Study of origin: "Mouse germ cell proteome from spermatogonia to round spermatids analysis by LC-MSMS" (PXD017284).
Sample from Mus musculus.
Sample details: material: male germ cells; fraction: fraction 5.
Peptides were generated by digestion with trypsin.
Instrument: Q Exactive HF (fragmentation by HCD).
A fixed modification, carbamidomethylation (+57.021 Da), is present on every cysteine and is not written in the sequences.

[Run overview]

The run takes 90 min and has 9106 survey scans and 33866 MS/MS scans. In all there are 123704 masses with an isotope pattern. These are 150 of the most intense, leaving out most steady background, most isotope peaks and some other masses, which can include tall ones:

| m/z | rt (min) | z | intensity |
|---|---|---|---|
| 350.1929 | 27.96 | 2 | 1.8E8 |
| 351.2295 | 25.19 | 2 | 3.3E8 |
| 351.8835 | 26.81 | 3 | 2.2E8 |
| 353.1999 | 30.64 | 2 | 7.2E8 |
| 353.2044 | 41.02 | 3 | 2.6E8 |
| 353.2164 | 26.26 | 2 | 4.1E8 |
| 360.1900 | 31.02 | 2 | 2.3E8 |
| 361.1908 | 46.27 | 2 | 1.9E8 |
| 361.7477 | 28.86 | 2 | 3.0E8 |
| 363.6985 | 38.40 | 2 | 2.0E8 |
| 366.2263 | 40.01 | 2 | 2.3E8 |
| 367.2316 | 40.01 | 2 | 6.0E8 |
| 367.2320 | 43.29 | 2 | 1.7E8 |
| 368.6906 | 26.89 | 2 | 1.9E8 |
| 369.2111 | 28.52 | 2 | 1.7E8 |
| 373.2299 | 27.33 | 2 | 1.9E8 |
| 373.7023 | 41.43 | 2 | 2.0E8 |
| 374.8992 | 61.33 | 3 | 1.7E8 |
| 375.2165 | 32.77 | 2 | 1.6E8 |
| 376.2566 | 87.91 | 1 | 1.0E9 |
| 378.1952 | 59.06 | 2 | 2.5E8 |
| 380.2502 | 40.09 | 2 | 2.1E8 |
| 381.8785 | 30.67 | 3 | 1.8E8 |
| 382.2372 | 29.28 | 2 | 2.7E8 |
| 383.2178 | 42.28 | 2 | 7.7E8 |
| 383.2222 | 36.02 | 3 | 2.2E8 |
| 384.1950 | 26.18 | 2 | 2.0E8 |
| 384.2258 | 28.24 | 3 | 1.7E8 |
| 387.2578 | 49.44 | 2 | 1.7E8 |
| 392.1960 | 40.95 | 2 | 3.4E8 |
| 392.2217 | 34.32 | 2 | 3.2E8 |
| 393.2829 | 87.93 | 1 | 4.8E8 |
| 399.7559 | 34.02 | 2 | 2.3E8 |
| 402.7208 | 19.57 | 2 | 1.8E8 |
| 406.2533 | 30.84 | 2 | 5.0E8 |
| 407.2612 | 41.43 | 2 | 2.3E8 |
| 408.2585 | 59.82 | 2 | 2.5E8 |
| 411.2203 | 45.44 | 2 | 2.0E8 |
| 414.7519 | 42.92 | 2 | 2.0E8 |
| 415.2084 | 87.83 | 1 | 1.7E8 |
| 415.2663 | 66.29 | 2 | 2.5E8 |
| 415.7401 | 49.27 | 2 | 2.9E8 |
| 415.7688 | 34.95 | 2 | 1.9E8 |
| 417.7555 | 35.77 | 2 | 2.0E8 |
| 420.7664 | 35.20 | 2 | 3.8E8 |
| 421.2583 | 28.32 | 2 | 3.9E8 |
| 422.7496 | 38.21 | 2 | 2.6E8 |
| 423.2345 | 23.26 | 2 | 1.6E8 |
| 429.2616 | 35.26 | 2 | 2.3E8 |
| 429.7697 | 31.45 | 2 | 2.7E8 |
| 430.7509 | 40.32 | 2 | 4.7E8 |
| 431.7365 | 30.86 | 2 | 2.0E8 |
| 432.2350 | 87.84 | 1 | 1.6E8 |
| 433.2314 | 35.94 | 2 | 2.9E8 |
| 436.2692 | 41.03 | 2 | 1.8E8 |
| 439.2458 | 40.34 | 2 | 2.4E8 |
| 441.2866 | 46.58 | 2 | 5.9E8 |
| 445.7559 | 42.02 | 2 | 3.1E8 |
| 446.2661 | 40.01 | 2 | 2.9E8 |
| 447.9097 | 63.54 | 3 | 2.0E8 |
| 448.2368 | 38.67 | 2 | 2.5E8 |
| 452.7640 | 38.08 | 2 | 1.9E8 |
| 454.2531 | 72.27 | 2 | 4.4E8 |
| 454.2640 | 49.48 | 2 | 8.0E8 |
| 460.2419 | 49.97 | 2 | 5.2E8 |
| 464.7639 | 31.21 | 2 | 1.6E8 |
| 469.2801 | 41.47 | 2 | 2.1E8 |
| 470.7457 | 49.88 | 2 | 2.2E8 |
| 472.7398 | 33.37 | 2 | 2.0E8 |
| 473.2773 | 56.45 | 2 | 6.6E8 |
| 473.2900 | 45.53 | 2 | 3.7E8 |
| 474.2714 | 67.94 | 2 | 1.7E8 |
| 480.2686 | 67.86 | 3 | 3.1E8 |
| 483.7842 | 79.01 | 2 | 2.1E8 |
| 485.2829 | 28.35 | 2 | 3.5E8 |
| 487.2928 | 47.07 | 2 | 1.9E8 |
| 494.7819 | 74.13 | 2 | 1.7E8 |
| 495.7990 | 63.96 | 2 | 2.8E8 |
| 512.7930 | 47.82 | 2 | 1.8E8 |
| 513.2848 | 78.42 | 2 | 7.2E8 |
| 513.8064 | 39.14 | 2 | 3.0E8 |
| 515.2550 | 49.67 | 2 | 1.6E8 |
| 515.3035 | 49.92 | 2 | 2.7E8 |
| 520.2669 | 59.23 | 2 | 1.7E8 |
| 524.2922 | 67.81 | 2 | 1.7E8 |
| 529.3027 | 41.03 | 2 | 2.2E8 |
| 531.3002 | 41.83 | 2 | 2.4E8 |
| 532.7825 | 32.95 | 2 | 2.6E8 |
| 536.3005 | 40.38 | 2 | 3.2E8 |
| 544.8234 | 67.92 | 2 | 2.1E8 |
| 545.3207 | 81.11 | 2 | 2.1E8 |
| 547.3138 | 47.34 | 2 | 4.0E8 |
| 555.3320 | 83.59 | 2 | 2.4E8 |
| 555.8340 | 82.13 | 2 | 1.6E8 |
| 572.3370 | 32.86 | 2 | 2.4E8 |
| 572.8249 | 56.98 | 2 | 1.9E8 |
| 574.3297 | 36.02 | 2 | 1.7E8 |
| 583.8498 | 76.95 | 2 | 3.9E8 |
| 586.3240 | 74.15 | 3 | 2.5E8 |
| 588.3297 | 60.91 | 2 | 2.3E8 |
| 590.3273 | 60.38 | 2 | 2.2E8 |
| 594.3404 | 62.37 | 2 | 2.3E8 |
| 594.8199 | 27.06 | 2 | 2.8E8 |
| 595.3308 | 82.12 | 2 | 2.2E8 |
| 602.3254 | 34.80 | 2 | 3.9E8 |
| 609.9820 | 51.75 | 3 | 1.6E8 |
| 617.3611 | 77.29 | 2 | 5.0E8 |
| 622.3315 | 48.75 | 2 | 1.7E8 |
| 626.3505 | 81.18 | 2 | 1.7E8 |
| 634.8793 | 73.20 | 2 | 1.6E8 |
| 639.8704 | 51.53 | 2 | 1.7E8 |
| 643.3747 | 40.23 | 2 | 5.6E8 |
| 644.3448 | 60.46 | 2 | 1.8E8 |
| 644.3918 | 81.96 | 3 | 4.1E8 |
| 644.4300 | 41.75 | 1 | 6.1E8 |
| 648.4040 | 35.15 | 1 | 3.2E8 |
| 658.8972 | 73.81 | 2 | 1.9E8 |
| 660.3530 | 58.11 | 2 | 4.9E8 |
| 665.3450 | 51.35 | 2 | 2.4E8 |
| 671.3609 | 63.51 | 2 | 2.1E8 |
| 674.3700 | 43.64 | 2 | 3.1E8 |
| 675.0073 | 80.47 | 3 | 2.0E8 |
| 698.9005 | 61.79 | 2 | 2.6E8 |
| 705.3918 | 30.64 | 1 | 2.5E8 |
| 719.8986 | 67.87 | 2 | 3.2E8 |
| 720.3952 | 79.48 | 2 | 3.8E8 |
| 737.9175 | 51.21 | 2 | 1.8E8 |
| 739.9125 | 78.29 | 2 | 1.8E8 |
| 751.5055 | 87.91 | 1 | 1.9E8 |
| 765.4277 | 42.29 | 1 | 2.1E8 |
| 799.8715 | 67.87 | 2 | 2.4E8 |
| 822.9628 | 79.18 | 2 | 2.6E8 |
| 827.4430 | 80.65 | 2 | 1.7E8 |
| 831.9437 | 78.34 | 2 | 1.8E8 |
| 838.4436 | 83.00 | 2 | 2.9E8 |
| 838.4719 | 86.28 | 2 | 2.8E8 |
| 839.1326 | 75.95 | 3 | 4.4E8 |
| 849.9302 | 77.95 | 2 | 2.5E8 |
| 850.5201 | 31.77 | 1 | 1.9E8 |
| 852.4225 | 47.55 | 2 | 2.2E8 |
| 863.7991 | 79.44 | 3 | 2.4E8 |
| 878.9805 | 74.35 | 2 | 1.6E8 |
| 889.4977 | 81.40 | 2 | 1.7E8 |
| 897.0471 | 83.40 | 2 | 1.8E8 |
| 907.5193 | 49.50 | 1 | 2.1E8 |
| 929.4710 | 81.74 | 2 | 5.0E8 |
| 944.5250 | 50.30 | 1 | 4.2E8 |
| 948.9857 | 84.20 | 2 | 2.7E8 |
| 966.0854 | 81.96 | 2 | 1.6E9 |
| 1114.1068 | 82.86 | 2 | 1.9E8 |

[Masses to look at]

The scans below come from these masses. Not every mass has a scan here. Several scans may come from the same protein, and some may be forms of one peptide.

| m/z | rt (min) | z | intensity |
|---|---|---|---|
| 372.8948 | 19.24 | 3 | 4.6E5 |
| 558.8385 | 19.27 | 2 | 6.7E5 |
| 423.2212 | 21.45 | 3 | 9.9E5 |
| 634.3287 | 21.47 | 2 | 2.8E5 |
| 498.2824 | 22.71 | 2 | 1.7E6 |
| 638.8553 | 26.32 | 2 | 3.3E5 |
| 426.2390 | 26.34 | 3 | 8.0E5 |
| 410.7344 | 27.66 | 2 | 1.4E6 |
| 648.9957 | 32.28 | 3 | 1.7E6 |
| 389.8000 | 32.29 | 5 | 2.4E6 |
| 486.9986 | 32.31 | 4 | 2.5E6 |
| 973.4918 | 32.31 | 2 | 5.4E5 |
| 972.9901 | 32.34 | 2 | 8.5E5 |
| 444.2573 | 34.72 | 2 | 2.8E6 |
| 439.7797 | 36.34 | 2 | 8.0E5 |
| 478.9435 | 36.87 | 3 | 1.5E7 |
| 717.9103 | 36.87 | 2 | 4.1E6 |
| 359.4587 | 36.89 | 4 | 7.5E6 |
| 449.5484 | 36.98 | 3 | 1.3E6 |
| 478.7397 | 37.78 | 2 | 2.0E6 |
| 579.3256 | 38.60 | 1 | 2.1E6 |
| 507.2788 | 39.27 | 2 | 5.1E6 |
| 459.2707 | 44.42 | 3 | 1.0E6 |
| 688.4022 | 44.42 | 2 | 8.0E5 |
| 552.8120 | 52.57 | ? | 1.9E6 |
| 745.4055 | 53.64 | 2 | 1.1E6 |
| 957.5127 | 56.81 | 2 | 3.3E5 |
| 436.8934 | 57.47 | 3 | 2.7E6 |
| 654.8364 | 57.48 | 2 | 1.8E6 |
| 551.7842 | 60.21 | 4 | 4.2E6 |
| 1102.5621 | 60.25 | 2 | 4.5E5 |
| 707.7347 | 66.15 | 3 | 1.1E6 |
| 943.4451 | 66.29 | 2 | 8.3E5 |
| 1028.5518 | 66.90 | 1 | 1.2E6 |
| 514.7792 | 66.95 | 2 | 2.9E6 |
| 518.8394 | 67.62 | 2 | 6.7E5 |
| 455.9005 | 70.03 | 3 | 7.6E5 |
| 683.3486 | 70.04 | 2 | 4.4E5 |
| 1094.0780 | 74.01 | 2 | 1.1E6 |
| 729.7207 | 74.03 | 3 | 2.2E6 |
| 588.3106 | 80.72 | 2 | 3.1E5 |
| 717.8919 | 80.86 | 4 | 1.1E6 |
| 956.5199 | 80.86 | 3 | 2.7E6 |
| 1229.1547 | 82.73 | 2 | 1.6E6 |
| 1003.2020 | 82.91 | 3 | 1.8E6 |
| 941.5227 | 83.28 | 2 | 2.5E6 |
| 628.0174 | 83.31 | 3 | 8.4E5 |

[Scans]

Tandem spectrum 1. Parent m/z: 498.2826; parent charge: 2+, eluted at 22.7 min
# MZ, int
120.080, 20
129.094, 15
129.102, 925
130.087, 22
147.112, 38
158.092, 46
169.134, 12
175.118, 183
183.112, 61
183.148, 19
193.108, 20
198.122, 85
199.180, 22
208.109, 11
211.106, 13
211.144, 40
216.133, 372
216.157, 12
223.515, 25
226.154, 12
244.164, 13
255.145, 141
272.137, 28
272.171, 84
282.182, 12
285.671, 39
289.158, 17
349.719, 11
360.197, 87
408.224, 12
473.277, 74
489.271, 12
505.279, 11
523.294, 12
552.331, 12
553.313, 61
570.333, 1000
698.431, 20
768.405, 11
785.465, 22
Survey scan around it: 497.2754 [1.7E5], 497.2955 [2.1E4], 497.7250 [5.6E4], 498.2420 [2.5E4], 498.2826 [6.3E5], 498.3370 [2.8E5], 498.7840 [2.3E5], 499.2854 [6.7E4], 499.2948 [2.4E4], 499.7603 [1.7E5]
Best candidate: [Gln->pyro-Glu]-QVSKPLANR
Match confidence: 99%
From: Optic atrophy 3 (Opa3, A0A0U1RPB1)
Peak identities:
y1+: 175.118
y2+: 289.158
y3+: 360.197
y4+: 473.277
y5+: 570.333
y5++: 285.671
y6+: 698.431
y6++: 349.719
y7+: 785.465
b2+: 211.106
b5+: 523.294
y1-NH3+: 158.092
y2-NH3+: 272.137
y5-NH3+: 553.313
b4-H2O+: 408.224
b5-H2O+: 505.279
a2+: 183.112
p-H2O++: 489.271
PL-CO internal: 183.148
SK-H2O internal: 198.122
PL internal: 211.144
SK internal: 216.133
KP internal: 226.154
PLA internal: 282.182

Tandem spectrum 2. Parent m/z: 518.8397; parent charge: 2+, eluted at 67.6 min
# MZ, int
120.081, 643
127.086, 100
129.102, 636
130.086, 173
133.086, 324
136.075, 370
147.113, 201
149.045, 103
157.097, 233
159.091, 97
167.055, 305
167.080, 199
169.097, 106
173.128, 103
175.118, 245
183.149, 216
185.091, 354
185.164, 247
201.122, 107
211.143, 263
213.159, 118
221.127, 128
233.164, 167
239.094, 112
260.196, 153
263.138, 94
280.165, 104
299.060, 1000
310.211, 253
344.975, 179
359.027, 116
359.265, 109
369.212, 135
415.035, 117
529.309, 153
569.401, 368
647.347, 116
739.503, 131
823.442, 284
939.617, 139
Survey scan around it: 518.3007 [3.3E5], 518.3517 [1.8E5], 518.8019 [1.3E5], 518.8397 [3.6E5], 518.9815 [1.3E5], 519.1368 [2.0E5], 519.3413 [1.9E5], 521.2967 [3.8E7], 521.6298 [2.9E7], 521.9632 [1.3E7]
Best candidate: PSIAVPIVLK
Match confidence: 99%
From: Paired amphipathic helix protein Sin3a (Sin3a, Q60520)
Peak identities:
y1+: 147.113
y2+: 260.196
y3+: 359.265
y5+: 569.401
y7+: 739.503
y9+: 939.617
b2+: 185.091
b4+: 369.212
y1-H2O+: 129.102
y1-NH3+: 130.086
b2-H2O+: 167.080
b3-H2O+: 280.165
a2+: 157.097
VPI internal: 310.211

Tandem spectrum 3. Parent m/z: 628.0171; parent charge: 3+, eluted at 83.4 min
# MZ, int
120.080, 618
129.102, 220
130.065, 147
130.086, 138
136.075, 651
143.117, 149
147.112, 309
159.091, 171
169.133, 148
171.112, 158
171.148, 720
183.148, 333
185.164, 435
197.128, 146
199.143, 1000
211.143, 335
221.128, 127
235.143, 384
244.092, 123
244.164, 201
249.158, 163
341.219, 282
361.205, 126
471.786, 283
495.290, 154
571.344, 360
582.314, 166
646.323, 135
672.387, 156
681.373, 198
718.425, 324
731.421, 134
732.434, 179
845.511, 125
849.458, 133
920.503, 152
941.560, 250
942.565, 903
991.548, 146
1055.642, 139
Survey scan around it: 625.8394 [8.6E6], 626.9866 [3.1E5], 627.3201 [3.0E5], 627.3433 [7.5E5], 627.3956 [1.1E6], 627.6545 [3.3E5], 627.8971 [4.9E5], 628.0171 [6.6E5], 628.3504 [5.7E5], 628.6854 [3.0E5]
Best candidate: VPVAQWPALTFTPLVDK
Match confidence: 99%
From: Lysine-specific demethylase 3B (Kdm3b, Q6ZPY7)
Peak identities:
y1+: 147.112
y3+: 361.205
y5+: 571.344
y6+: 672.387
y8+: 920.503
b2+: 197.128
b5+: 495.290
b6+: 681.373
b8+: 849.458
y1-H2O+: 129.102
y1-NH3+: 130.086
a2+: 169.133
F immonium: 120.080
W immonium: 159.091

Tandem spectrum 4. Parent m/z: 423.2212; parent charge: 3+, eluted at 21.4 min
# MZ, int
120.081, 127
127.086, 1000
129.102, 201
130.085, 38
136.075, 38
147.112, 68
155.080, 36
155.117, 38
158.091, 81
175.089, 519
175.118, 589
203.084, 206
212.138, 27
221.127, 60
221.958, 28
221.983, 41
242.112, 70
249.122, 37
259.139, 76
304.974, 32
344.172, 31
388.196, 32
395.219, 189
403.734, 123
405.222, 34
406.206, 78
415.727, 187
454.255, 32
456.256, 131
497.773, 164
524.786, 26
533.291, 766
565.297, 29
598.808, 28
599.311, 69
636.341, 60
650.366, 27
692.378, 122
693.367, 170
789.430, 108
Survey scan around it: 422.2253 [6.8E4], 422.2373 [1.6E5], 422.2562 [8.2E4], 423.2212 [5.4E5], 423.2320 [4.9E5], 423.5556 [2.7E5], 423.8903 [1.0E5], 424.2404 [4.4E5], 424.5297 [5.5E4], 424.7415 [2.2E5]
Best candidate: AMASTPPRPPSR
Match confidence: 99%
From: Dual E2 ubiquitin-conjugating enzyme/E3 ubiquitin-protein ligase BIRC6 (Birc6, O88738)
Peak identities:
y1+: 175.118
y4+: 456.256
y7++: 403.734
y8++: 454.255
y9++: 497.773
y10++: 533.291
y11++: 598.808
b2+: 203.084
y1-NH3+: 158.091
y6-NH3+: 692.378
y7-NH3+: 789.430
y7-NH3++: 395.219
y10-NH3++: 524.786
a2+: 175.089

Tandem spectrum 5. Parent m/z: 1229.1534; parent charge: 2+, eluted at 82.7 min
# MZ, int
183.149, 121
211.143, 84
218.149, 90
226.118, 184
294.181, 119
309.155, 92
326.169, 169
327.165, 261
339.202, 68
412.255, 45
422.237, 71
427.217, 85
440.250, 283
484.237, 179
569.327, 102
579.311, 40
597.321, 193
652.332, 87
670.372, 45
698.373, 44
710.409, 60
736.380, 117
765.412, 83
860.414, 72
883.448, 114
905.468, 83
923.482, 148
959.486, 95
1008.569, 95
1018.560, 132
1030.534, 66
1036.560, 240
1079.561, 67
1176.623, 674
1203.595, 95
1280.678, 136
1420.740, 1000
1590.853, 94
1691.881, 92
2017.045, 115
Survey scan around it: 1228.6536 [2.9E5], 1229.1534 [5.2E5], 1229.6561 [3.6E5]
Best candidate: LPQTPLDTGIPFPPVFSSSSAVAK at M+1
Match confidence: 98%
From: Lysine-specific demethylase 3B (Kdm3b, Q6ZPY7)
Peak identities:
y2+: 218.149
y8+: 736.380
y9+: 883.448
y11+: 1079.561
y12+: 1176.623
y14+: 1420.740
y16+: 1590.853
y17+: 1691.881
y20+: 2017.045
b2+: 211.143
b3+: 339.202
b4+: 440.250
b7+: 765.412
b9+: 923.482
b10+: 1036.560
b12+: 1280.678
b4-H2O+: 422.237
b9-H2O+: 905.468
b10-H2O+: 1018.560
a2+: 183.149
a4+: 412.255
a10+: 1008.569
PQ internal: 226.118
PPV internal: 294.181
PQT-H2O internal: 309.155
PLD internal: 326.169
PQT internal: 327.165
TPLD internal: 427.217
PLDTG internal: 484.237
PLDTGI internal: 597.321

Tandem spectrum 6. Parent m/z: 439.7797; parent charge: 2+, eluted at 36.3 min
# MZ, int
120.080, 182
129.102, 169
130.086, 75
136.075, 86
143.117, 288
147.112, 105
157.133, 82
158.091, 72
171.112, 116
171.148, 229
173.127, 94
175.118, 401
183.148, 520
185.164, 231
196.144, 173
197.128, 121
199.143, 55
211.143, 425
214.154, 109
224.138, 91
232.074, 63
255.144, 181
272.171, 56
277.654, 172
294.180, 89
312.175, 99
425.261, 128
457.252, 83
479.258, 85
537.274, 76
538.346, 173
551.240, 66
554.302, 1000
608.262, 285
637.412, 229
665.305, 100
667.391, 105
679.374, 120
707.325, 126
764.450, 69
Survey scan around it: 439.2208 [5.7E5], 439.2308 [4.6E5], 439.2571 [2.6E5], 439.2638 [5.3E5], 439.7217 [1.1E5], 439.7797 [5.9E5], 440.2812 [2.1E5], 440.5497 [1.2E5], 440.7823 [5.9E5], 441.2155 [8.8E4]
Best candidate: QLVLLHR
Match confidence: 99%
From: Patatin-like phospholipase domain-containing protein 6 (Pnpla6, Q3TRM4)
Peak identities:
y1+: 175.118
y2+: 312.175
y3+: 425.261
y4+: 538.346
y5+: 637.412
y1-NH3+: 158.091
b2-H2O+: 224.138
a2+: 214.154

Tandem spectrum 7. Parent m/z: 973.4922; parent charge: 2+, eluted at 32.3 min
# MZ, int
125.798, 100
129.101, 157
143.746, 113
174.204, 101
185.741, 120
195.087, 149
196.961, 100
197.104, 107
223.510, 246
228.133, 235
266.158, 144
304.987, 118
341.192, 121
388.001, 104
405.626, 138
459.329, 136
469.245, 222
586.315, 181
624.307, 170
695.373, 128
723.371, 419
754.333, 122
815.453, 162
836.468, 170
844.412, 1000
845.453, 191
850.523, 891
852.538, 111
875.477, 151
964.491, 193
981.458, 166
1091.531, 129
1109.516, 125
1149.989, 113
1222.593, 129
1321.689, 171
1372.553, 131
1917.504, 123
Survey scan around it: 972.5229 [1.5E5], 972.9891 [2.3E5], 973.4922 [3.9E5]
Best candidate: INATSHVIQHPMFGAGHK at M+1
Match confidence: 90%
From: Dual E2 ubiquitin-conjugating enzyme/E3 ubiquitin-protein ligase BIRC6 (Birc6, O88738)
Peak identities:
y3+: 341.192
y5+: 469.245
y8+: 844.412
y9+: 981.458
y10+: 1109.516
y11+: 1222.593
y12+: 1321.689
b2+: 228.133
b6+: 624.307
b7+: 723.371
b8+: 836.468
y1-H2O+: 129.101
y2-H2O+: 266.158
p-NH3++: 964.491
GH internal: 195.087

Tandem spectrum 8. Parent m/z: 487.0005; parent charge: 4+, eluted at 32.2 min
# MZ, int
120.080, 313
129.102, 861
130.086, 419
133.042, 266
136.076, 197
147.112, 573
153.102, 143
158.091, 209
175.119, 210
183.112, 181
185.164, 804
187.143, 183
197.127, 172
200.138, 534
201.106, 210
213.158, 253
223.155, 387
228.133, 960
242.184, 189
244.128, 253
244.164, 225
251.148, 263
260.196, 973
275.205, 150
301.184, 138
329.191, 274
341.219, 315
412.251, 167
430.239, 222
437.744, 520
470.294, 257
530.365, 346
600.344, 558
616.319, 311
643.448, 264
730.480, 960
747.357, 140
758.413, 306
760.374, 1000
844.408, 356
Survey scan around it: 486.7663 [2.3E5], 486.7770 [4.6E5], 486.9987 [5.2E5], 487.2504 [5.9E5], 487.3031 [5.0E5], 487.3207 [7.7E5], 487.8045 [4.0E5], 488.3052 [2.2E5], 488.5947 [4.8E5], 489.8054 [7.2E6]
Best candidate: INATSHVIQHPMFGAGHK
Match confidence: 90%
From: Dual E2 ubiquitin-conjugating enzyme/E3 ubiquitin-protein ligase BIRC6 (Birc6, O88738)
Peak identities:
y1+: 147.112
y6+: 616.319
y7+: 747.357
y8+: 844.408
b2+: 228.133
y1-H2O+: 129.102
y1-NH3+: 130.086
a2+: 200.138
VIQ internal: 341.219
F immonium: 120.080
Another precursor seems to contribute: SGVSLAALKK (2+, m/z 487.30): b3+ 244.128, y2+ 275.205, y5+ 530.365, y6+ 643.448, y7+ 730.480

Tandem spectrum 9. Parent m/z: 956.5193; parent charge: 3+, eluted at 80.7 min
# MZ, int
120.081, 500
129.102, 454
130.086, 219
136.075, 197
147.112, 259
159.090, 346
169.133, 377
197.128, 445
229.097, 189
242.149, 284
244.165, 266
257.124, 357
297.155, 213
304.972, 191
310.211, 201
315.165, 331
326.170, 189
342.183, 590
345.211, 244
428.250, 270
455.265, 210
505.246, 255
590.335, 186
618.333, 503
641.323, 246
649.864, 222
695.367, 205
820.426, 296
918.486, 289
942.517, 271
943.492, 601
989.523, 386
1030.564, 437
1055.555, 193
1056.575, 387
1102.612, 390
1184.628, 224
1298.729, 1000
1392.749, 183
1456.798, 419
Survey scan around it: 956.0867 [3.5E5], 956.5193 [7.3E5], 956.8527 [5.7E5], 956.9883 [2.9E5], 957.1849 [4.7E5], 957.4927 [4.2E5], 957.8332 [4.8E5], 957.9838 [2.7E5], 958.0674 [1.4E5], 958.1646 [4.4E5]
Best candidate: LPMLYPEVIQQVSAPVIASTTQEKPK
Match confidence: 99%
From: Dual E2 ubiquitin-conjugating enzyme/E3 ubiquitin-protein ligase BIRC6 (Birc6, O88738)
Peak identities:
y1+: 147.112
y2+: 244.165
y8+: 918.486
y9+: 989.523
y10+: 1102.612
y12+: 1298.729
y12++: 649.864
y14+: 1456.798
b3+: 342.183
b4+: 455.265
b5+: 618.333
b8+: 943.492
b9+: 1056.575
b10+: 1184.628
y1-H2O+: 129.102
y1-NH3+: 130.086
y4-H2O++: 242.149
a5+: 590.335
PV-CO internal: 169.133
PV internal: 197.128
QQ internal: 257.124
QVS-H2O internal: 297.155
PVI internal: 310.211
QVS internal: 315.165
PEV internal: 326.170
PMLY internal: 505.246
PEVIQQ internal: 695.367
Y immonium: 136.075

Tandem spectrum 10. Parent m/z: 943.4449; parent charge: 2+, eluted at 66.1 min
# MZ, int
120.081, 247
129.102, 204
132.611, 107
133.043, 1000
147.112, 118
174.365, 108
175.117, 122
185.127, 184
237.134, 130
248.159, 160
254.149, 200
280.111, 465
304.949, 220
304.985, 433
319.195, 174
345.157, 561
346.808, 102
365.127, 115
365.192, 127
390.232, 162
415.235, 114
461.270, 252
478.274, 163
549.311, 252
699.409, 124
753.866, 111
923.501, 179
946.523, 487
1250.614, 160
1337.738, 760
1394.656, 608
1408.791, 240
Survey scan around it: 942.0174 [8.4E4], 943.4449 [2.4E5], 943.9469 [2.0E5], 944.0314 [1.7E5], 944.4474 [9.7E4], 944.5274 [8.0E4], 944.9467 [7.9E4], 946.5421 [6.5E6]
Best candidate: IACFGSGSCPQFLAAATK
Match confidence: 99%
From: Dual E2 ubiquitin-conjugating enzyme/E3 ubiquitin-protein ligase BIRC6 (Birc6, O88738)
Peak identities:
y1+: 147.112
y2+: 248.159
y3+: 319.195
y4+: 390.232
y5+: 461.270
y9+: 946.523
y12+: 1250.614
y14+: 1394.656
b2+: 185.127
b3+: 345.157
y1-H2O+: 129.102
CFG internal: 365.127
F immonium: 120.081
C(cam) immonium: 133.043

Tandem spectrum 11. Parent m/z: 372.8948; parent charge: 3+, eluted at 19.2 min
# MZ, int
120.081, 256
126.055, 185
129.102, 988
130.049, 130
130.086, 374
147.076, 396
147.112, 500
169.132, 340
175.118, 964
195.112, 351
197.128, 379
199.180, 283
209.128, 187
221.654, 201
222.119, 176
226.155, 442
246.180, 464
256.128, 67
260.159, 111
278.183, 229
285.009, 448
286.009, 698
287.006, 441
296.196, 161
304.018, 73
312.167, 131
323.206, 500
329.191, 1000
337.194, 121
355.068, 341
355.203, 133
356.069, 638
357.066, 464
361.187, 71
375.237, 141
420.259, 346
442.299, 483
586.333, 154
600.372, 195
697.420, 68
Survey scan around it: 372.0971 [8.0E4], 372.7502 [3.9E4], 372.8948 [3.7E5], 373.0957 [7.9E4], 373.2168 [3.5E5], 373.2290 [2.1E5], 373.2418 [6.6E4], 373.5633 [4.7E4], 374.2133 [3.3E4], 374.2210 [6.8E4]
Best candidate: KPPPPSAPVVK
Match confidence: 99%
From: SH3 domain-containing kinase-binding protein 1 (Sh3kbp1, Q8R550)
Peak identities:
y1+: 147.112
y2+: 246.180
y4+: 442.299
y4++: 221.654
y6+: 600.372
y7+: 697.420
b2+: 226.155
b3+: 323.206
b4+: 420.259
y1-H2O+: 129.102
y1-NH3+: 130.086
b2-NH3+: 209.128
b6-H2O+: 586.333
b7-H2O++: 329.191
PSA internal: 256.128
PVV internal: 296.196

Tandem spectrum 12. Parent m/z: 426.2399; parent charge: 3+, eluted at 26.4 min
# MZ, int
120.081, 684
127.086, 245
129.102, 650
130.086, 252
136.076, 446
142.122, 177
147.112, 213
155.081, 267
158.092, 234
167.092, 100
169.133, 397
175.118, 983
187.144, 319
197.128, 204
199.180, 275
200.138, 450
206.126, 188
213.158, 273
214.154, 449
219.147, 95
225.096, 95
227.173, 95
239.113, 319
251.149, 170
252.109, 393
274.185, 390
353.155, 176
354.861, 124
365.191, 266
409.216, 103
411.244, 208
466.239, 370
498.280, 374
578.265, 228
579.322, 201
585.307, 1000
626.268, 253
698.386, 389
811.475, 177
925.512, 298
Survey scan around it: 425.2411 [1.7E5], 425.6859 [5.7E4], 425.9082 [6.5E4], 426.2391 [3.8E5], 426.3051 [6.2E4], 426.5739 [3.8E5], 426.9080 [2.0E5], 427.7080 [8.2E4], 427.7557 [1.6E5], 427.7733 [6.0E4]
Best candidate: LTHNLLSSHVR
Match confidence: 99%
From: Multifunctional methyltransferase subunit TRM112-like protein (Trmt112, Q9DCG9)
Peak identities:
y1+: 175.118
y2+: 274.185
y3+: 411.244
y3++: 206.126
y4+: 498.280
y5+: 585.307
y6+: 698.386
y7+: 811.475
y8+: 925.512
y9+++: 354.861
b4+: 466.239
b5+: 579.322
y1-NH3+: 158.092
b2-H2O+: 197.128
a2+: 187.144
LL-CO internal: 199.180
SH internal: 225.096
LL internal: 227.173
TH internal: 239.113
HN internal: 252.109
THN internal: 353.155
HNL internal: 365.191

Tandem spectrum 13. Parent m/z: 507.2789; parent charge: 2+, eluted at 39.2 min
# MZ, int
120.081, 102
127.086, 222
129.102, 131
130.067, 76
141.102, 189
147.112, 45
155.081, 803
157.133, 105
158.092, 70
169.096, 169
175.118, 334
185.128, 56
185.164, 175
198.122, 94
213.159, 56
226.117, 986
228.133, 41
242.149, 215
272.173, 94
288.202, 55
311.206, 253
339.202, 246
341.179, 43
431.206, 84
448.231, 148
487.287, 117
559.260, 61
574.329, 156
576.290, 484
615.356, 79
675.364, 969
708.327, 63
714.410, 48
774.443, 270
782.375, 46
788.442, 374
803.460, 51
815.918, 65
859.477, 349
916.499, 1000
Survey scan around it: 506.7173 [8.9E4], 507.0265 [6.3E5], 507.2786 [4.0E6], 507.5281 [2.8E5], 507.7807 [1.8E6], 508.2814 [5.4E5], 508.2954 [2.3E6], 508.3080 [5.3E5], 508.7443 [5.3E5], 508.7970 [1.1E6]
Best candidate: PGALVQCLR
Match confidence: 99%
From: Dual E2 ubiquitin-conjugating enzyme/E3 ubiquitin-protein ligase BIRC6 (Birc6, O88738)
Peak identities:
y1+: 175.118
y2+: 288.202
y3+: 448.231
y4+: 576.290
y5+: 675.364
y6+: 788.442
y7+: 859.477
y8+: 916.499
b2+: 155.081
b3+: 226.117
b4+: 339.202
y1-NH3+: 158.092
y3-NH3+: 431.206
y4-NH3+: 559.260
a2+: 127.086
a3+: 198.122
a4+: 311.206
AL-CO internal: 157.133
AL internal: 185.128
LV-CO internal: 185.164
LV internal: 213.159
VQ internal: 228.133
GAL internal: 242.149

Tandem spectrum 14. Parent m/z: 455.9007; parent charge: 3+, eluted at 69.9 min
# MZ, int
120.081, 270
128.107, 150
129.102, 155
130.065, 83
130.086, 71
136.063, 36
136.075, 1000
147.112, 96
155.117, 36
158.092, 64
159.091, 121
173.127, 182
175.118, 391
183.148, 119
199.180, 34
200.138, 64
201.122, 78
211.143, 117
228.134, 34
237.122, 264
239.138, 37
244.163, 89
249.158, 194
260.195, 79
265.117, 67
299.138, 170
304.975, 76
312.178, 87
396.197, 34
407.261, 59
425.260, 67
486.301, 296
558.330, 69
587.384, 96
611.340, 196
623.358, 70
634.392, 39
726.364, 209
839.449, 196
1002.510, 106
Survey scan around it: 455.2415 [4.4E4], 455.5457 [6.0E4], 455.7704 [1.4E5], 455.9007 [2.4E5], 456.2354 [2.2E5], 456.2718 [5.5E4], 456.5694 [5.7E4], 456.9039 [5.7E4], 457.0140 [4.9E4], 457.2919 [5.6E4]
Best candidate: VTYYLDWIHR
Match confidence: 99%
From: Tryptase beta-2 (Tpsb2, P21845)
Peak identities:
y1+: 175.118
y2+: 312.178
y3+: 425.260
y4+: 611.340
y5+: 726.364
y6+: 839.449
y7+: 1002.510
b2+: 201.122
y1-NH3+: 158.092
a2+: 173.127
TY-CO internal: 237.122
TY internal: 265.117
Y immonium: 136.075
W immonium: 159.091

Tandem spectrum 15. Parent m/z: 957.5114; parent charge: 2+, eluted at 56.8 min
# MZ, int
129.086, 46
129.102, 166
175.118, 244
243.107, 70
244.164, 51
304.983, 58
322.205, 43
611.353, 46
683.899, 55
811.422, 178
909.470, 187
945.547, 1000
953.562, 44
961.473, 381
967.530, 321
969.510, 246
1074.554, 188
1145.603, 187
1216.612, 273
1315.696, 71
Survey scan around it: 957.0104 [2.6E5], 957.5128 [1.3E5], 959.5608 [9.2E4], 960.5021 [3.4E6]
Best candidate: KINQNVAALPVASSVMDR at M+1
Match confidence: 90%
From: Dual E2 ubiquitin-conjugating enzyme/E3 ubiquitin-protein ligase BIRC6 (Birc6, O88738)
Peak identities:
y1+: 175.118
y9+: 961.473
y10+: 1074.554
y11+: 1145.603
y13+: 1315.696

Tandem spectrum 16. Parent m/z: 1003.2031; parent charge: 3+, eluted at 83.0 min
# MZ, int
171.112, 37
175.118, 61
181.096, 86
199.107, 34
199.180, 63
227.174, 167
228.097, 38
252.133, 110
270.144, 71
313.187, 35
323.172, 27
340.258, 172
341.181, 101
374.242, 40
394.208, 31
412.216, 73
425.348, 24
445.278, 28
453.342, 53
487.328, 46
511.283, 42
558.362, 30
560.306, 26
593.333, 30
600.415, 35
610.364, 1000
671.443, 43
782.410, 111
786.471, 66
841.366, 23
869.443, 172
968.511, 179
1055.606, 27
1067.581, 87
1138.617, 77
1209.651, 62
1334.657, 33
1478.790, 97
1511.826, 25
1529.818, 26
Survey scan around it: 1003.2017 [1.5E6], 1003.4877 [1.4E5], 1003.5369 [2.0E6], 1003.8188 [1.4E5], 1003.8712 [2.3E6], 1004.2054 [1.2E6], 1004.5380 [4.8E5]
Best candidate: LLLLFADPTASASASAPTAAAVVSGDPGPALR
Match confidence: 99%
From: Lysine-specific demethylase 3B (Kdm3b, Q6ZPY7)
Peak identities:
y1+: 175.118
y6+: 610.364
y8+: 782.410
y9+: 869.443
y10+: 968.511
y11+: 1067.581
y12+: 1138.617
y13+: 1209.651
y16+: 1478.790
b2+: 227.174
b3+: 340.258
b4+: 453.342
b5+: 600.415
b6+: 671.443
b7+: 786.471
b10+: 1055.606
b16+: 1529.818
y6-NH3+: 593.333
a2+: 199.180
a4+: 425.348
AV internal: 171.112
PT-H2O internal: 181.096
PT internal: 199.107
PGP internal: 252.133
PTA internal: 270.144
AAAV internal: 313.187
PGPA internal: 323.172
APTA internal: 341.181
LLF internal: 374.242
PTAAA internal: 412.216
LLFA internal: 445.278
LLLF internal: 487.328
PTAAAV internal: 511.283

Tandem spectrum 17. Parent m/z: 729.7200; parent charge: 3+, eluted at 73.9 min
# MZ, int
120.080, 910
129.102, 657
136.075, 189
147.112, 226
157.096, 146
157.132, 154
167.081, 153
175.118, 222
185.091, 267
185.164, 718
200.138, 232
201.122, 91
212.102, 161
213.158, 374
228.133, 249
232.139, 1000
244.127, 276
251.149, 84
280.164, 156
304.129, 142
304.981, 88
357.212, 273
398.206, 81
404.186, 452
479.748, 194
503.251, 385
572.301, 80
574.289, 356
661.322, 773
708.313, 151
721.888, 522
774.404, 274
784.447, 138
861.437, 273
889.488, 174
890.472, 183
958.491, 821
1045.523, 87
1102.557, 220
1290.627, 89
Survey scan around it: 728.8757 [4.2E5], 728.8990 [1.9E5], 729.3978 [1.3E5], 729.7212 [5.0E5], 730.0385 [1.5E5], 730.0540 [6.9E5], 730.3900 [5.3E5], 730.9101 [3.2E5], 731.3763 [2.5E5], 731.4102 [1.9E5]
Best candidate: LVSGVLGSALSTGSPSLSAVGN[Deamidated]GR
Match confidence: 98%
From: Lysine-specific demethylase 3B (Kdm3b, Q6ZPY7)
Peak identities:
y1+: 175.118
y2+: 232.139
y4+: 404.186
y5+: 503.251
y6+: 574.289
y7+: 661.322
y8+: 774.404
y9+: 861.437
y10+: 958.491
y10++: 479.748
y11+: 1045.523
y14+: 1290.627
b2+: 213.158
b4+: 357.212
b9+: 784.447
a2+: 185.164
GV-CO internal: 129.102
GV internal: 157.096
SP-H2O internal: 167.081
SP internal: 185.091
LS internal: 201.122
AVG internal: 228.133
VSG internal: 244.127

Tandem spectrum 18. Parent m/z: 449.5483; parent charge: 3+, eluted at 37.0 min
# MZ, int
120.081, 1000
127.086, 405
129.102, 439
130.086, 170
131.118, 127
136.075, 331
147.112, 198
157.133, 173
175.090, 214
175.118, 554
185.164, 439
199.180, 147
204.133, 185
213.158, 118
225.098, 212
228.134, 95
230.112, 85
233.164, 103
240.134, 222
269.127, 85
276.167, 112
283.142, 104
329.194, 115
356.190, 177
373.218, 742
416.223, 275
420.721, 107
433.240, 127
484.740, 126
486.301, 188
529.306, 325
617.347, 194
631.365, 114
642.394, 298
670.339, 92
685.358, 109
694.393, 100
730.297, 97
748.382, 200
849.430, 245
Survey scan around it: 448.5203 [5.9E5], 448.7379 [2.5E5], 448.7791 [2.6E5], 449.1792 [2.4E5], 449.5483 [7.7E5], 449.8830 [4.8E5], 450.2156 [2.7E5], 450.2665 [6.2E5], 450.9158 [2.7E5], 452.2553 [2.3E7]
Best candidate: LCSHTMMLPTR
Match confidence: 99%
From: Transcriptional adapter 1 (Tada1, Q99LM9)
Peak identities:
y1+: 175.118
y2+: 276.167
y3+: 373.218
y4+: 486.301
y5+: 617.347
y6+: 748.382
y7+: 849.430
b6+: 730.297
y3-NH3+: 356.190
y8-H2O++: 484.740

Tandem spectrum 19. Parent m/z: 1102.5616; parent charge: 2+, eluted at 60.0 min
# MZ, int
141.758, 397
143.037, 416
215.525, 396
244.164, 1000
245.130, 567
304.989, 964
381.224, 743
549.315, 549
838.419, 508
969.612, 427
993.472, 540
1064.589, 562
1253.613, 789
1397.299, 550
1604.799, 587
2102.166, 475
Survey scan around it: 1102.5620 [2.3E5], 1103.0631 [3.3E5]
Best candidate: MLINQHTLLFGGDTNPAHPK
Match confidence: 90%
From: [Pyruvate dehydrogenase (acetyl-transferring)] kinase isozyme 3, mitochondrial (Pdk3, Q922H2)
Peak identities:
y2+: 244.164
y3+: 381.224
y5+: 549.315
y10+: 993.472
y12+: 1253.613
y15+: 1604.799
b2+: 245.130
b7+: 838.419
b9+: 1064.589

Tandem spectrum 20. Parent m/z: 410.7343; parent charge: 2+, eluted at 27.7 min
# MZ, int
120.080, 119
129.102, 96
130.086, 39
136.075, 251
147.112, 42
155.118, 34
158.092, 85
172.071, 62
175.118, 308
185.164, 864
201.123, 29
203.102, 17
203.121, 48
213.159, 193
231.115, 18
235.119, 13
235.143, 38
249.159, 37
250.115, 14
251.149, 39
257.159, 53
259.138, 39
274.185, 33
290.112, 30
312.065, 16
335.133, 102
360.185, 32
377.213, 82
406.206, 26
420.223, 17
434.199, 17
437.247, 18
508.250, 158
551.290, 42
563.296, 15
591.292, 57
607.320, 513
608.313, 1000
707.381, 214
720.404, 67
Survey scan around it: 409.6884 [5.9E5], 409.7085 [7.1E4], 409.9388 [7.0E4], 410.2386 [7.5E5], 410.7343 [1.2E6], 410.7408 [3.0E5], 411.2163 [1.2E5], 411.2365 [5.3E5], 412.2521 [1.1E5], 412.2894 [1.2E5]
Best candidate: LVGNYVR
Match confidence: 99%
From: Son of sevenless homolog 1 (Sos1, Q62245)
Peak identities:
y1+: 175.118
y2+: 274.185
y3+: 437.247
y4+: 551.290
y5+: 608.313
y6+: 707.381
b2+: 213.159
y1-NH3+: 158.092
y2-NH3+: 257.159
y3-NH3+: 420.223
y5-NH3+: 591.292
a2+: 185.164
GN internal: 172.071
GNY internal: 335.133
VGNY internal: 434.199
Y immonium: 136.075

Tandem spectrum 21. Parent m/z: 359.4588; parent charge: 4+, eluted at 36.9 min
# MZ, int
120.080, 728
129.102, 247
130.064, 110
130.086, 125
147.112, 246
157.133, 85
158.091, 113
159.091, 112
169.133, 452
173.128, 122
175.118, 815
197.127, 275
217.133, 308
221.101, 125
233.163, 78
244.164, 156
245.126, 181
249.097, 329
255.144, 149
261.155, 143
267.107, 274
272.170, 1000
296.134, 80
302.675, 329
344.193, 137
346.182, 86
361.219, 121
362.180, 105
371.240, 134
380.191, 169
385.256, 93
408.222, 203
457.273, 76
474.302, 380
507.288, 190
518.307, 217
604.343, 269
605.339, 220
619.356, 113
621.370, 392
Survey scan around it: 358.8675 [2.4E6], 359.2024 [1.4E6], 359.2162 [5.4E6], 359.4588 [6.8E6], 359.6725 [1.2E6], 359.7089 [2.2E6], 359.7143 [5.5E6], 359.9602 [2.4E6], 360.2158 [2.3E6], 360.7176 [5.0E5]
Best candidate: EHLAQKPVFLPR
Match confidence: 90%
From: Paired amphipathic helix protein Sin3a (Sin3a, Q60520)
Peak identities:
y1+: 175.118
y2+: 272.170
y3+: 385.256
b2+: 267.107
b3+: 380.191
y1-NH3+: 158.091
y2-NH3+: 255.144
b2-H2O+: 249.097
b3-H2O+: 362.180
PVF internal: 344.193
F immonium: 120.080

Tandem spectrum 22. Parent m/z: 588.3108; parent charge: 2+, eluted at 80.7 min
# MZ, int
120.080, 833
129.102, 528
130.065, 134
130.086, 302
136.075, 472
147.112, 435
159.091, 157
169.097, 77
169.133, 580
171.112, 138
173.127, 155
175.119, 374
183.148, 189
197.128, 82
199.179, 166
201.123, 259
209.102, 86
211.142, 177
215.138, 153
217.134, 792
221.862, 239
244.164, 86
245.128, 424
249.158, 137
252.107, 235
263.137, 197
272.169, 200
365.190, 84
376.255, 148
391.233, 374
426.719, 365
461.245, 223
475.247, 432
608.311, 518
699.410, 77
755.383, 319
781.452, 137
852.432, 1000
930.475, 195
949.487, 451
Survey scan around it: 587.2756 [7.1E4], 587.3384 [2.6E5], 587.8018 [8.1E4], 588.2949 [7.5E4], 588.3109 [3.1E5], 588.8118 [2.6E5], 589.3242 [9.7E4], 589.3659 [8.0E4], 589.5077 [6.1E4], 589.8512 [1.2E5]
Best candidate: [Acetyl]-ALPPFFAQSR
Match confidence: 99%
From: Programmed cell death 7 (Pdcd7, Q3U2X6)
Peak identities:
y1+: 175.119
y4+: 461.245
y5+: 608.311
y6+: 755.383
y7+: 852.432
y7++: 426.719
y8+: 949.487
y8++: 475.247
LP-CO internal: 183.148
LP internal: 211.142
PF-CO internal: 217.134
PF internal: 245.128
F immonium: 120.080

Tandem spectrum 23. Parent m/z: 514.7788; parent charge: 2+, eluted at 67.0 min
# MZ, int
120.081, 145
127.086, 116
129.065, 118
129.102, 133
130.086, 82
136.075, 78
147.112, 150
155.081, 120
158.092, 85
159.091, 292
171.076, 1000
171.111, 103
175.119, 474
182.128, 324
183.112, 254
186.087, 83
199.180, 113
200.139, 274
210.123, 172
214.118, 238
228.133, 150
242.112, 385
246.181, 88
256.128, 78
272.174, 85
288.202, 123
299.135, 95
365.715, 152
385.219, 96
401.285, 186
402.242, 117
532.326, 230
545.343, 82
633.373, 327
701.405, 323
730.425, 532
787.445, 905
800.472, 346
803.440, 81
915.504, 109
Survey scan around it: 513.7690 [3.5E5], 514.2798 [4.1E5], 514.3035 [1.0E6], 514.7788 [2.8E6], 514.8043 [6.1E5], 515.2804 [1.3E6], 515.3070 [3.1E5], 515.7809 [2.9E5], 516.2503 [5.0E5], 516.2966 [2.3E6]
Best candidate: [Acetyl]-AGAGPTMLLR
Match confidence: 99%
From: N-alpha-acetyltransferase 38, NatC auxiliary subunit (Naa38, Q9D2U5)
Peak identities:
y1+: 175.119
y2+: 288.202
y3+: 401.285
y4+: 532.326
y5+: 633.373
y6+: 730.425
y6++: 365.715
y7+: 787.445
y9+: 915.504
b2+: 171.076
b3+: 242.112
b4+: 299.135
y1-NH3+: 158.092
y7-H2O++: 385.219
a3+: 214.118
GP-CO internal: 127.086
GA internal: 129.065
GP internal: 155.081
GAG internal: 186.087
GPT internal: 256.128

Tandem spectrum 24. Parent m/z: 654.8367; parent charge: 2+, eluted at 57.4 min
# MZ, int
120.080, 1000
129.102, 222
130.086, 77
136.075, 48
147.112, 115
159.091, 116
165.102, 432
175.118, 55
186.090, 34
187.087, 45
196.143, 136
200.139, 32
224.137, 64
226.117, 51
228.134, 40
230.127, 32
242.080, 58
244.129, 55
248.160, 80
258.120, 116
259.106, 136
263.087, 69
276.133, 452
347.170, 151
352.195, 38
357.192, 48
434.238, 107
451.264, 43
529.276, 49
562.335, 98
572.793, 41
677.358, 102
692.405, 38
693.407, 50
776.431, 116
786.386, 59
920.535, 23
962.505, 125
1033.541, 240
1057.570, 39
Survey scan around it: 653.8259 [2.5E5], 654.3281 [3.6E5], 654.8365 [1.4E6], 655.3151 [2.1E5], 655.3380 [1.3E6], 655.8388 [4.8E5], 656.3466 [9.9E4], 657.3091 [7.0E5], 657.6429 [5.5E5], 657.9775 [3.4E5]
Best candidate: FQAWVDKWTK
Match confidence: 99%
From: Paired amphipathic helix protein Sin3a (Sin3a, Q60520)
Peak identities:
y1+: 147.112
y2+: 248.160
y3+: 434.238
y4+: 562.335
y5+: 677.358
y6+: 776.431
y7+: 962.505
y8+: 1033.541
b2+: 276.133
b3+: 347.170
y1-H2O+: 129.102
y1-NH3+: 130.086
b2-H2O+: 258.120
b2-NH3+: 259.106
DK internal: 244.129
AWV internal: 357.192
WVDK internal: 529.276
F immonium: 120.080
W immonium: 159.091

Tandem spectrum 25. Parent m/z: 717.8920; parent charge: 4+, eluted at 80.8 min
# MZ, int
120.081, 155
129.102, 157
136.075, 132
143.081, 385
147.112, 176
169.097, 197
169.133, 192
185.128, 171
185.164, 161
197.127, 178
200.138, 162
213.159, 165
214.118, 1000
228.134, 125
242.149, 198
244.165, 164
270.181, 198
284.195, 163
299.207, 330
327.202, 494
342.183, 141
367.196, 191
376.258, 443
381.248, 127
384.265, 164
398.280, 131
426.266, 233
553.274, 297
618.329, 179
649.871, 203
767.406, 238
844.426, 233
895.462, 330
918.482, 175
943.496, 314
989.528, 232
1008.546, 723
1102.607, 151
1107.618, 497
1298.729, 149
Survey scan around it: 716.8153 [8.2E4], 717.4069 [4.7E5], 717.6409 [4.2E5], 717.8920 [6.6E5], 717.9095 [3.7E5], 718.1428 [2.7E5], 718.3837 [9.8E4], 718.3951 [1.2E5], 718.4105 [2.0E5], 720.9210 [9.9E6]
Best candidate: LPMLYPEVIQQVSAPVIASTTQEKPK at M+1
Match confidence: 90%
From: Dual E2 ubiquitin-conjugating enzyme/E3 ubiquitin-protein ligase BIRC6 (Birc6, O88738)
Peak identities:
y1+: 147.112
y2+: 244.165
y8+: 918.482
y9+: 989.528
y10+: 1102.607
y12+: 1298.729
y12++: 649.871
b3+: 342.183
b5+: 618.329
b7+: 844.426
b8+: 943.496
y1-H2O+: 129.102
y4-H2O++: 242.149
VIA internal: 284.195
APVI internal: 381.248
Y immonium: 136.075

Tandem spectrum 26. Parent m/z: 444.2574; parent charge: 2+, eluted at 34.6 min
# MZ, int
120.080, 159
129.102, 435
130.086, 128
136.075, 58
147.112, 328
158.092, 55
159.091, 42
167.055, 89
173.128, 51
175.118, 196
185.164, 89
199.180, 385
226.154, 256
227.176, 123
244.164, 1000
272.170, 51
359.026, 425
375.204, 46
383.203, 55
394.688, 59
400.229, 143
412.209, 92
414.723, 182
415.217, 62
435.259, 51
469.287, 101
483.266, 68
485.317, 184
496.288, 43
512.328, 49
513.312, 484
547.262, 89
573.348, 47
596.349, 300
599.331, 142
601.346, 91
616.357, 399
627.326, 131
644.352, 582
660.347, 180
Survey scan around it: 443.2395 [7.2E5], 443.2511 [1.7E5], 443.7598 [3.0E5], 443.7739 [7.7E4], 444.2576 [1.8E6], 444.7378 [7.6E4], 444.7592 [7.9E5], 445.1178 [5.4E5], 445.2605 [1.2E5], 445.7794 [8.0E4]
Best candidate: no confident match

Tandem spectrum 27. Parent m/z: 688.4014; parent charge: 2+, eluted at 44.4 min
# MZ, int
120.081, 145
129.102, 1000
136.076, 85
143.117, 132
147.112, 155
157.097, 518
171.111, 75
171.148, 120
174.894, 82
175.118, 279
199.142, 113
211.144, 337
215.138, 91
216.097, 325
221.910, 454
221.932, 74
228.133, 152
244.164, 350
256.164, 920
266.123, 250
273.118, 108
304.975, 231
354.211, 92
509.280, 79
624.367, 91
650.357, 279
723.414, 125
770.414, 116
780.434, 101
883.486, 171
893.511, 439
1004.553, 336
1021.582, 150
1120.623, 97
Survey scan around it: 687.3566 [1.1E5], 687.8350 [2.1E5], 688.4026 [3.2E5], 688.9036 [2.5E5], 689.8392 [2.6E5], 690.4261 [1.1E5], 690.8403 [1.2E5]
Best candidate: GVVVQGLTLHQPK
Match confidence: 99%
From: Kinesin-like protein KIF18A (Kif18a, Q91WD7)
Peak identities:
y1+: 147.112
y2+: 244.164
y4+: 509.280
y6+: 723.414
y8+: 893.511
y9+: 1021.582
b2+: 157.097
b3+: 256.164
y3-H2O+: 354.211
y9-NH3+: 1004.553
a2+: 129.102
GL-CO internal: 143.117
GL internal: 171.111
VV-CO internal: 171.148
VV internal: 199.142
LT internal: 215.138
VQ internal: 228.133
HQ internal: 266.123

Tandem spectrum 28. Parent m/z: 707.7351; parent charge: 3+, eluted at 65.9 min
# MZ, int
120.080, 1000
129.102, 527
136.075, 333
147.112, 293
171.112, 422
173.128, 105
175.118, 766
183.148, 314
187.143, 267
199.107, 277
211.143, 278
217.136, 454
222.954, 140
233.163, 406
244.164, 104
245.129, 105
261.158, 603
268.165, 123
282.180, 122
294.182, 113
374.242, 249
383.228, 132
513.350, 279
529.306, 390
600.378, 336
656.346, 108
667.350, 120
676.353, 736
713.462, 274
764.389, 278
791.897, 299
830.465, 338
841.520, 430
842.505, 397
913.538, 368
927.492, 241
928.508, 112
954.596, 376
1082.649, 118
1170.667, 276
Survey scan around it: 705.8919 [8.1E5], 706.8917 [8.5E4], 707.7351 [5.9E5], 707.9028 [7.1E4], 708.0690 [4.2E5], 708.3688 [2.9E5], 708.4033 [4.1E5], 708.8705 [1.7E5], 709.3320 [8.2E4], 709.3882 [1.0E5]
Best candidate: TPLATIADQQQLQLSPLKR
Match confidence: 99%
From: Ribonucleoside-diphosphate reductase subunit M2 (Rrm2, P11157)
Peak identities:
y1+: 175.118
y4+: 513.350
y5+: 600.378
y6+: 713.462
y7+: 841.520
y8+: 954.596
y9+: 1082.649
b2+: 199.107
b4+: 383.228
b3-H2O+: 294.182
a2+: 171.112
PLA internal: 282.180

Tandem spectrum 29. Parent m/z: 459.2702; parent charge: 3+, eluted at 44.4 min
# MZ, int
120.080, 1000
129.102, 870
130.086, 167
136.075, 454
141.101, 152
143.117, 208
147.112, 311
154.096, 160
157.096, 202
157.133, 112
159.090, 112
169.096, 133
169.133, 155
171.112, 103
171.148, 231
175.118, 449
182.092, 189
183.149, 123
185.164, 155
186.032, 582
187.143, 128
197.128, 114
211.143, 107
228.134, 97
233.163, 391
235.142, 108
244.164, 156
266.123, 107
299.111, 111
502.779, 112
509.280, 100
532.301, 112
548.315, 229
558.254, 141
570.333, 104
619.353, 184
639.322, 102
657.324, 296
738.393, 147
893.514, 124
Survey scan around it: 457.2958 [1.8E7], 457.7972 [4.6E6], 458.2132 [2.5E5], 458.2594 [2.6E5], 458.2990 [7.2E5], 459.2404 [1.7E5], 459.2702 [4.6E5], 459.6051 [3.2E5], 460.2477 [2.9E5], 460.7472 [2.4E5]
The same neutral mass as scan 27, in a different charge state and at about the same time. The peaks in common include scan 27's b2+, y1+, y2+, y4+ and y8+.
Best candidate: GVVVQGLTLHQPK
Match confidence: 90%
From: Kinesin-like protein KIF18A (Kif18a, Q91WD7)
Peak identities:
y1+: 147.112
y2+: 244.164
y4+: 509.280
y8+: 893.514
b2+: 157.096
y1-NH3+: 130.086
y9-NH3++: 502.779
a2+: 129.102

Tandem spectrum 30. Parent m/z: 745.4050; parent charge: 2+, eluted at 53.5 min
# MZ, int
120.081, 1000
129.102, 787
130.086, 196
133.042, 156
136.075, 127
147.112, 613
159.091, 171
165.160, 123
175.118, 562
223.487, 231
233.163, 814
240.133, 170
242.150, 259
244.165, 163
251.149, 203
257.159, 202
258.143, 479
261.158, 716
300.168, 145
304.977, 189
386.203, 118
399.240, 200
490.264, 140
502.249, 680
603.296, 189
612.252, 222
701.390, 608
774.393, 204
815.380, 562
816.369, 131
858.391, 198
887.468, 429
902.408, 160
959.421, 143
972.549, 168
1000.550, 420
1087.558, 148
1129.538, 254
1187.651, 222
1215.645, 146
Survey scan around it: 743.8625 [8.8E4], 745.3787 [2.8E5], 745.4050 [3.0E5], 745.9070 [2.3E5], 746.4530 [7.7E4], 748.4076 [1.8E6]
Best candidate: RFGGVQELLSQQK
Match confidence: 90%
From: ADP-ribose glycohydrolase OARD1 (Oard1, Q8R5F3)
Peak identities:
y1+: 147.112
y4+: 490.264
b7+: 774.393
b8+: 887.468
b9+: 1000.550
b11+: 1215.645
y1-H2O+: 129.102
y1-NH3+: 130.086
y2-H2O+: 257.159
y2-NH3+: 258.143
y3-NH3+: 386.203
a11+: 1187.651
F immonium: 120.081

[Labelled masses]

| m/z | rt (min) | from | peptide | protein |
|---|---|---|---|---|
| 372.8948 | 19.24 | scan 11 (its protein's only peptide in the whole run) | KPPPPSAPVVK | Sh3kbp1 (rests on one peptide) |
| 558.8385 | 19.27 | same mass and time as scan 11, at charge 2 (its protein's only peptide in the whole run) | KPPPPSAPVVK | Sh3kbp1 (rests on one peptide) |
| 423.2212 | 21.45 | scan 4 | AMASTPPRPPSR | Birc6 |
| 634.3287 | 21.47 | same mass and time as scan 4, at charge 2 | AMASTPPRPPSR | Birc6 |
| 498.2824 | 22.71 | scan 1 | [Gln->pyro-Glu]-QVSKPLANR | Opa3 |
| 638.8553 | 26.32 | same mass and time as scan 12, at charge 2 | LTHNLLSSHVR | Trmt112 |
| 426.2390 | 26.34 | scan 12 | LTHNLLSSHVR | Trmt112 |
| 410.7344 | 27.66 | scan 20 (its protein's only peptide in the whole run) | LVGNYVR | Sos1 (rests on one peptide) |
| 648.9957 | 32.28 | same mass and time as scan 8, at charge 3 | INATSHVIQHPMFGAGHK | Birc6 |
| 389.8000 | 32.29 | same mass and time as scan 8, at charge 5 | INATSHVIQHPMFGAGHK | Birc6 |
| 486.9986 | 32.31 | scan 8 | INATSHVIQHPMFGAGHK | Birc6 |
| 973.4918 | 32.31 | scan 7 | INATSHVIQHPMFGAGHK at M+1 | Birc6 |
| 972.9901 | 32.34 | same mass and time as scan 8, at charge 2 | INATSHVIQHPMFGAGHK | Birc6 |
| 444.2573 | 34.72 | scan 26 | not assigned | - |
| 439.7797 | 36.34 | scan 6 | QLVLLHR | Pnpla6 |
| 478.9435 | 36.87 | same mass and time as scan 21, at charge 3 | EHLAQKPVFLPR | Sin3a |
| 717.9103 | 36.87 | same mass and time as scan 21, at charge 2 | EHLAQKPVFLPR | Sin3a |
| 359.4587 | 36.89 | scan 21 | EHLAQKPVFLPR | Sin3a |
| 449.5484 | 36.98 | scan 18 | LCSHTMMLPTR | Tada1 |
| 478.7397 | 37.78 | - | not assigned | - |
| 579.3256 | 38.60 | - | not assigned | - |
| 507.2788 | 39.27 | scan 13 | PGALVQCLR | Birc6 |
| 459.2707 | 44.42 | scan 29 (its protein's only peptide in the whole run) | GVVVQGLTLHQPK | Kif18a (rests on one peptide) |
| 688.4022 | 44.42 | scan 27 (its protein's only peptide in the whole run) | GVVVQGLTLHQPK | Kif18a (rests on one peptide) |
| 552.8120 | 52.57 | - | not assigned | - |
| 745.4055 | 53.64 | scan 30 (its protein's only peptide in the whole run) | RFGGVQELLSQQK | Oard1 (rests on one peptide) |
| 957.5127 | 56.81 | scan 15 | KINQNVAALPVASSVMDR at M+1 | Birc6 |
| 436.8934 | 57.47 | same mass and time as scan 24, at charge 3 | FQAWVDKWTK | Sin3a |
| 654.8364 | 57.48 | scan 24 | FQAWVDKWTK | Sin3a |
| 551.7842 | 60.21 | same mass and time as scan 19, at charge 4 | MLINQHTLLFGGDTNPAHPK | Pdk3 |
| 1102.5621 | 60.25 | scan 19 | MLINQHTLLFGGDTNPAHPK | Pdk3 |
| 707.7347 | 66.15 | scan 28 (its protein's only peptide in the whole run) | TPLATIADQQQLQLSPLKR | Rrm2 (rests on one peptide) |
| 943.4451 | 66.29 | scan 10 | IACFGSGSCPQFLAAATK | Birc6 |
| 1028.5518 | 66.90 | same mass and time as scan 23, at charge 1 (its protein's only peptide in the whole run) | [Acetyl]-AGAGPTMLLR | Naa38 (rests on one peptide) |
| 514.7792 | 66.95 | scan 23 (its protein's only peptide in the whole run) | [Acetyl]-AGAGPTMLLR | Naa38 (rests on one peptide) |
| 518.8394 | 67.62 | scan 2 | PSIAVPIVLK | Sin3a |
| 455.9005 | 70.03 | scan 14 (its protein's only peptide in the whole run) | VTYYLDWIHR | Tpsb2 (rests on one peptide) |
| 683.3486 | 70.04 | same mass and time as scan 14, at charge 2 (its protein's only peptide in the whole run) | VTYYLDWIHR | Tpsb2 (rests on one peptide) |
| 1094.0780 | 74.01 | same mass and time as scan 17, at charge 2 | LVSGVLGSALSTGSPSLSAVGN[Deamidated]GR | Kdm3b |
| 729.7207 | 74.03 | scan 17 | LVSGVLGSALSTGSPSLSAVGN[Deamidated]GR | Kdm3b |
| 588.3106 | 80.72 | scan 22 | [Acetyl]-ALPPFFAQSR | Pdcd7 |
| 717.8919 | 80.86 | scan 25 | LPMLYPEVIQQVSAPVIASTTQEKPK at M+1 | Birc6 |
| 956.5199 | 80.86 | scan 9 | LPMLYPEVIQQVSAPVIASTTQEKPK | Birc6 |
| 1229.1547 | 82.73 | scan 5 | LPQTPLDTGIPFPPVFSSSSAVAK at M+1 | Kdm3b |
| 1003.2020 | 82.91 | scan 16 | LLLLFADPTASASASAPTAAAVVSGDPGPALR | Kdm3b |
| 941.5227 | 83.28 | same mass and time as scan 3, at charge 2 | VPVAQWPALTFTPLVDK | Kdm3b |
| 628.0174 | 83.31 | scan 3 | VPVAQWPALTFTPLVDK | Kdm3b |

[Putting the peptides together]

- Scans 2, 21 and 24: 3 peptides of Paired amphipathic helix protein Sin3a (Sin3a, Q60520). These scans cover residues 689-698, 1118-1129 and 1211-1220 of its 1274 residues.
- Scans 3, 5, 16 and 17: 4 peptides of Lysine-specific demethylase 3B (Kdm3b, Q6ZPY7). These scans cover residues 13-44, 113-129, 702-725 and 1305-1328 of its 1762 residues.
- Scans 4, 7, 8, 9, 10, 13, 15 and 25: 6 peptides of Dual E2 ubiquitin-conjugating enzyme/E3 ubiquitin-protein ligase BIRC6 (Birc6, O88738). These scans cover residues 244-261, 391-408, 716-724, 3860-3877, 3950-3961 and 4111-4136 of its 4882 residues.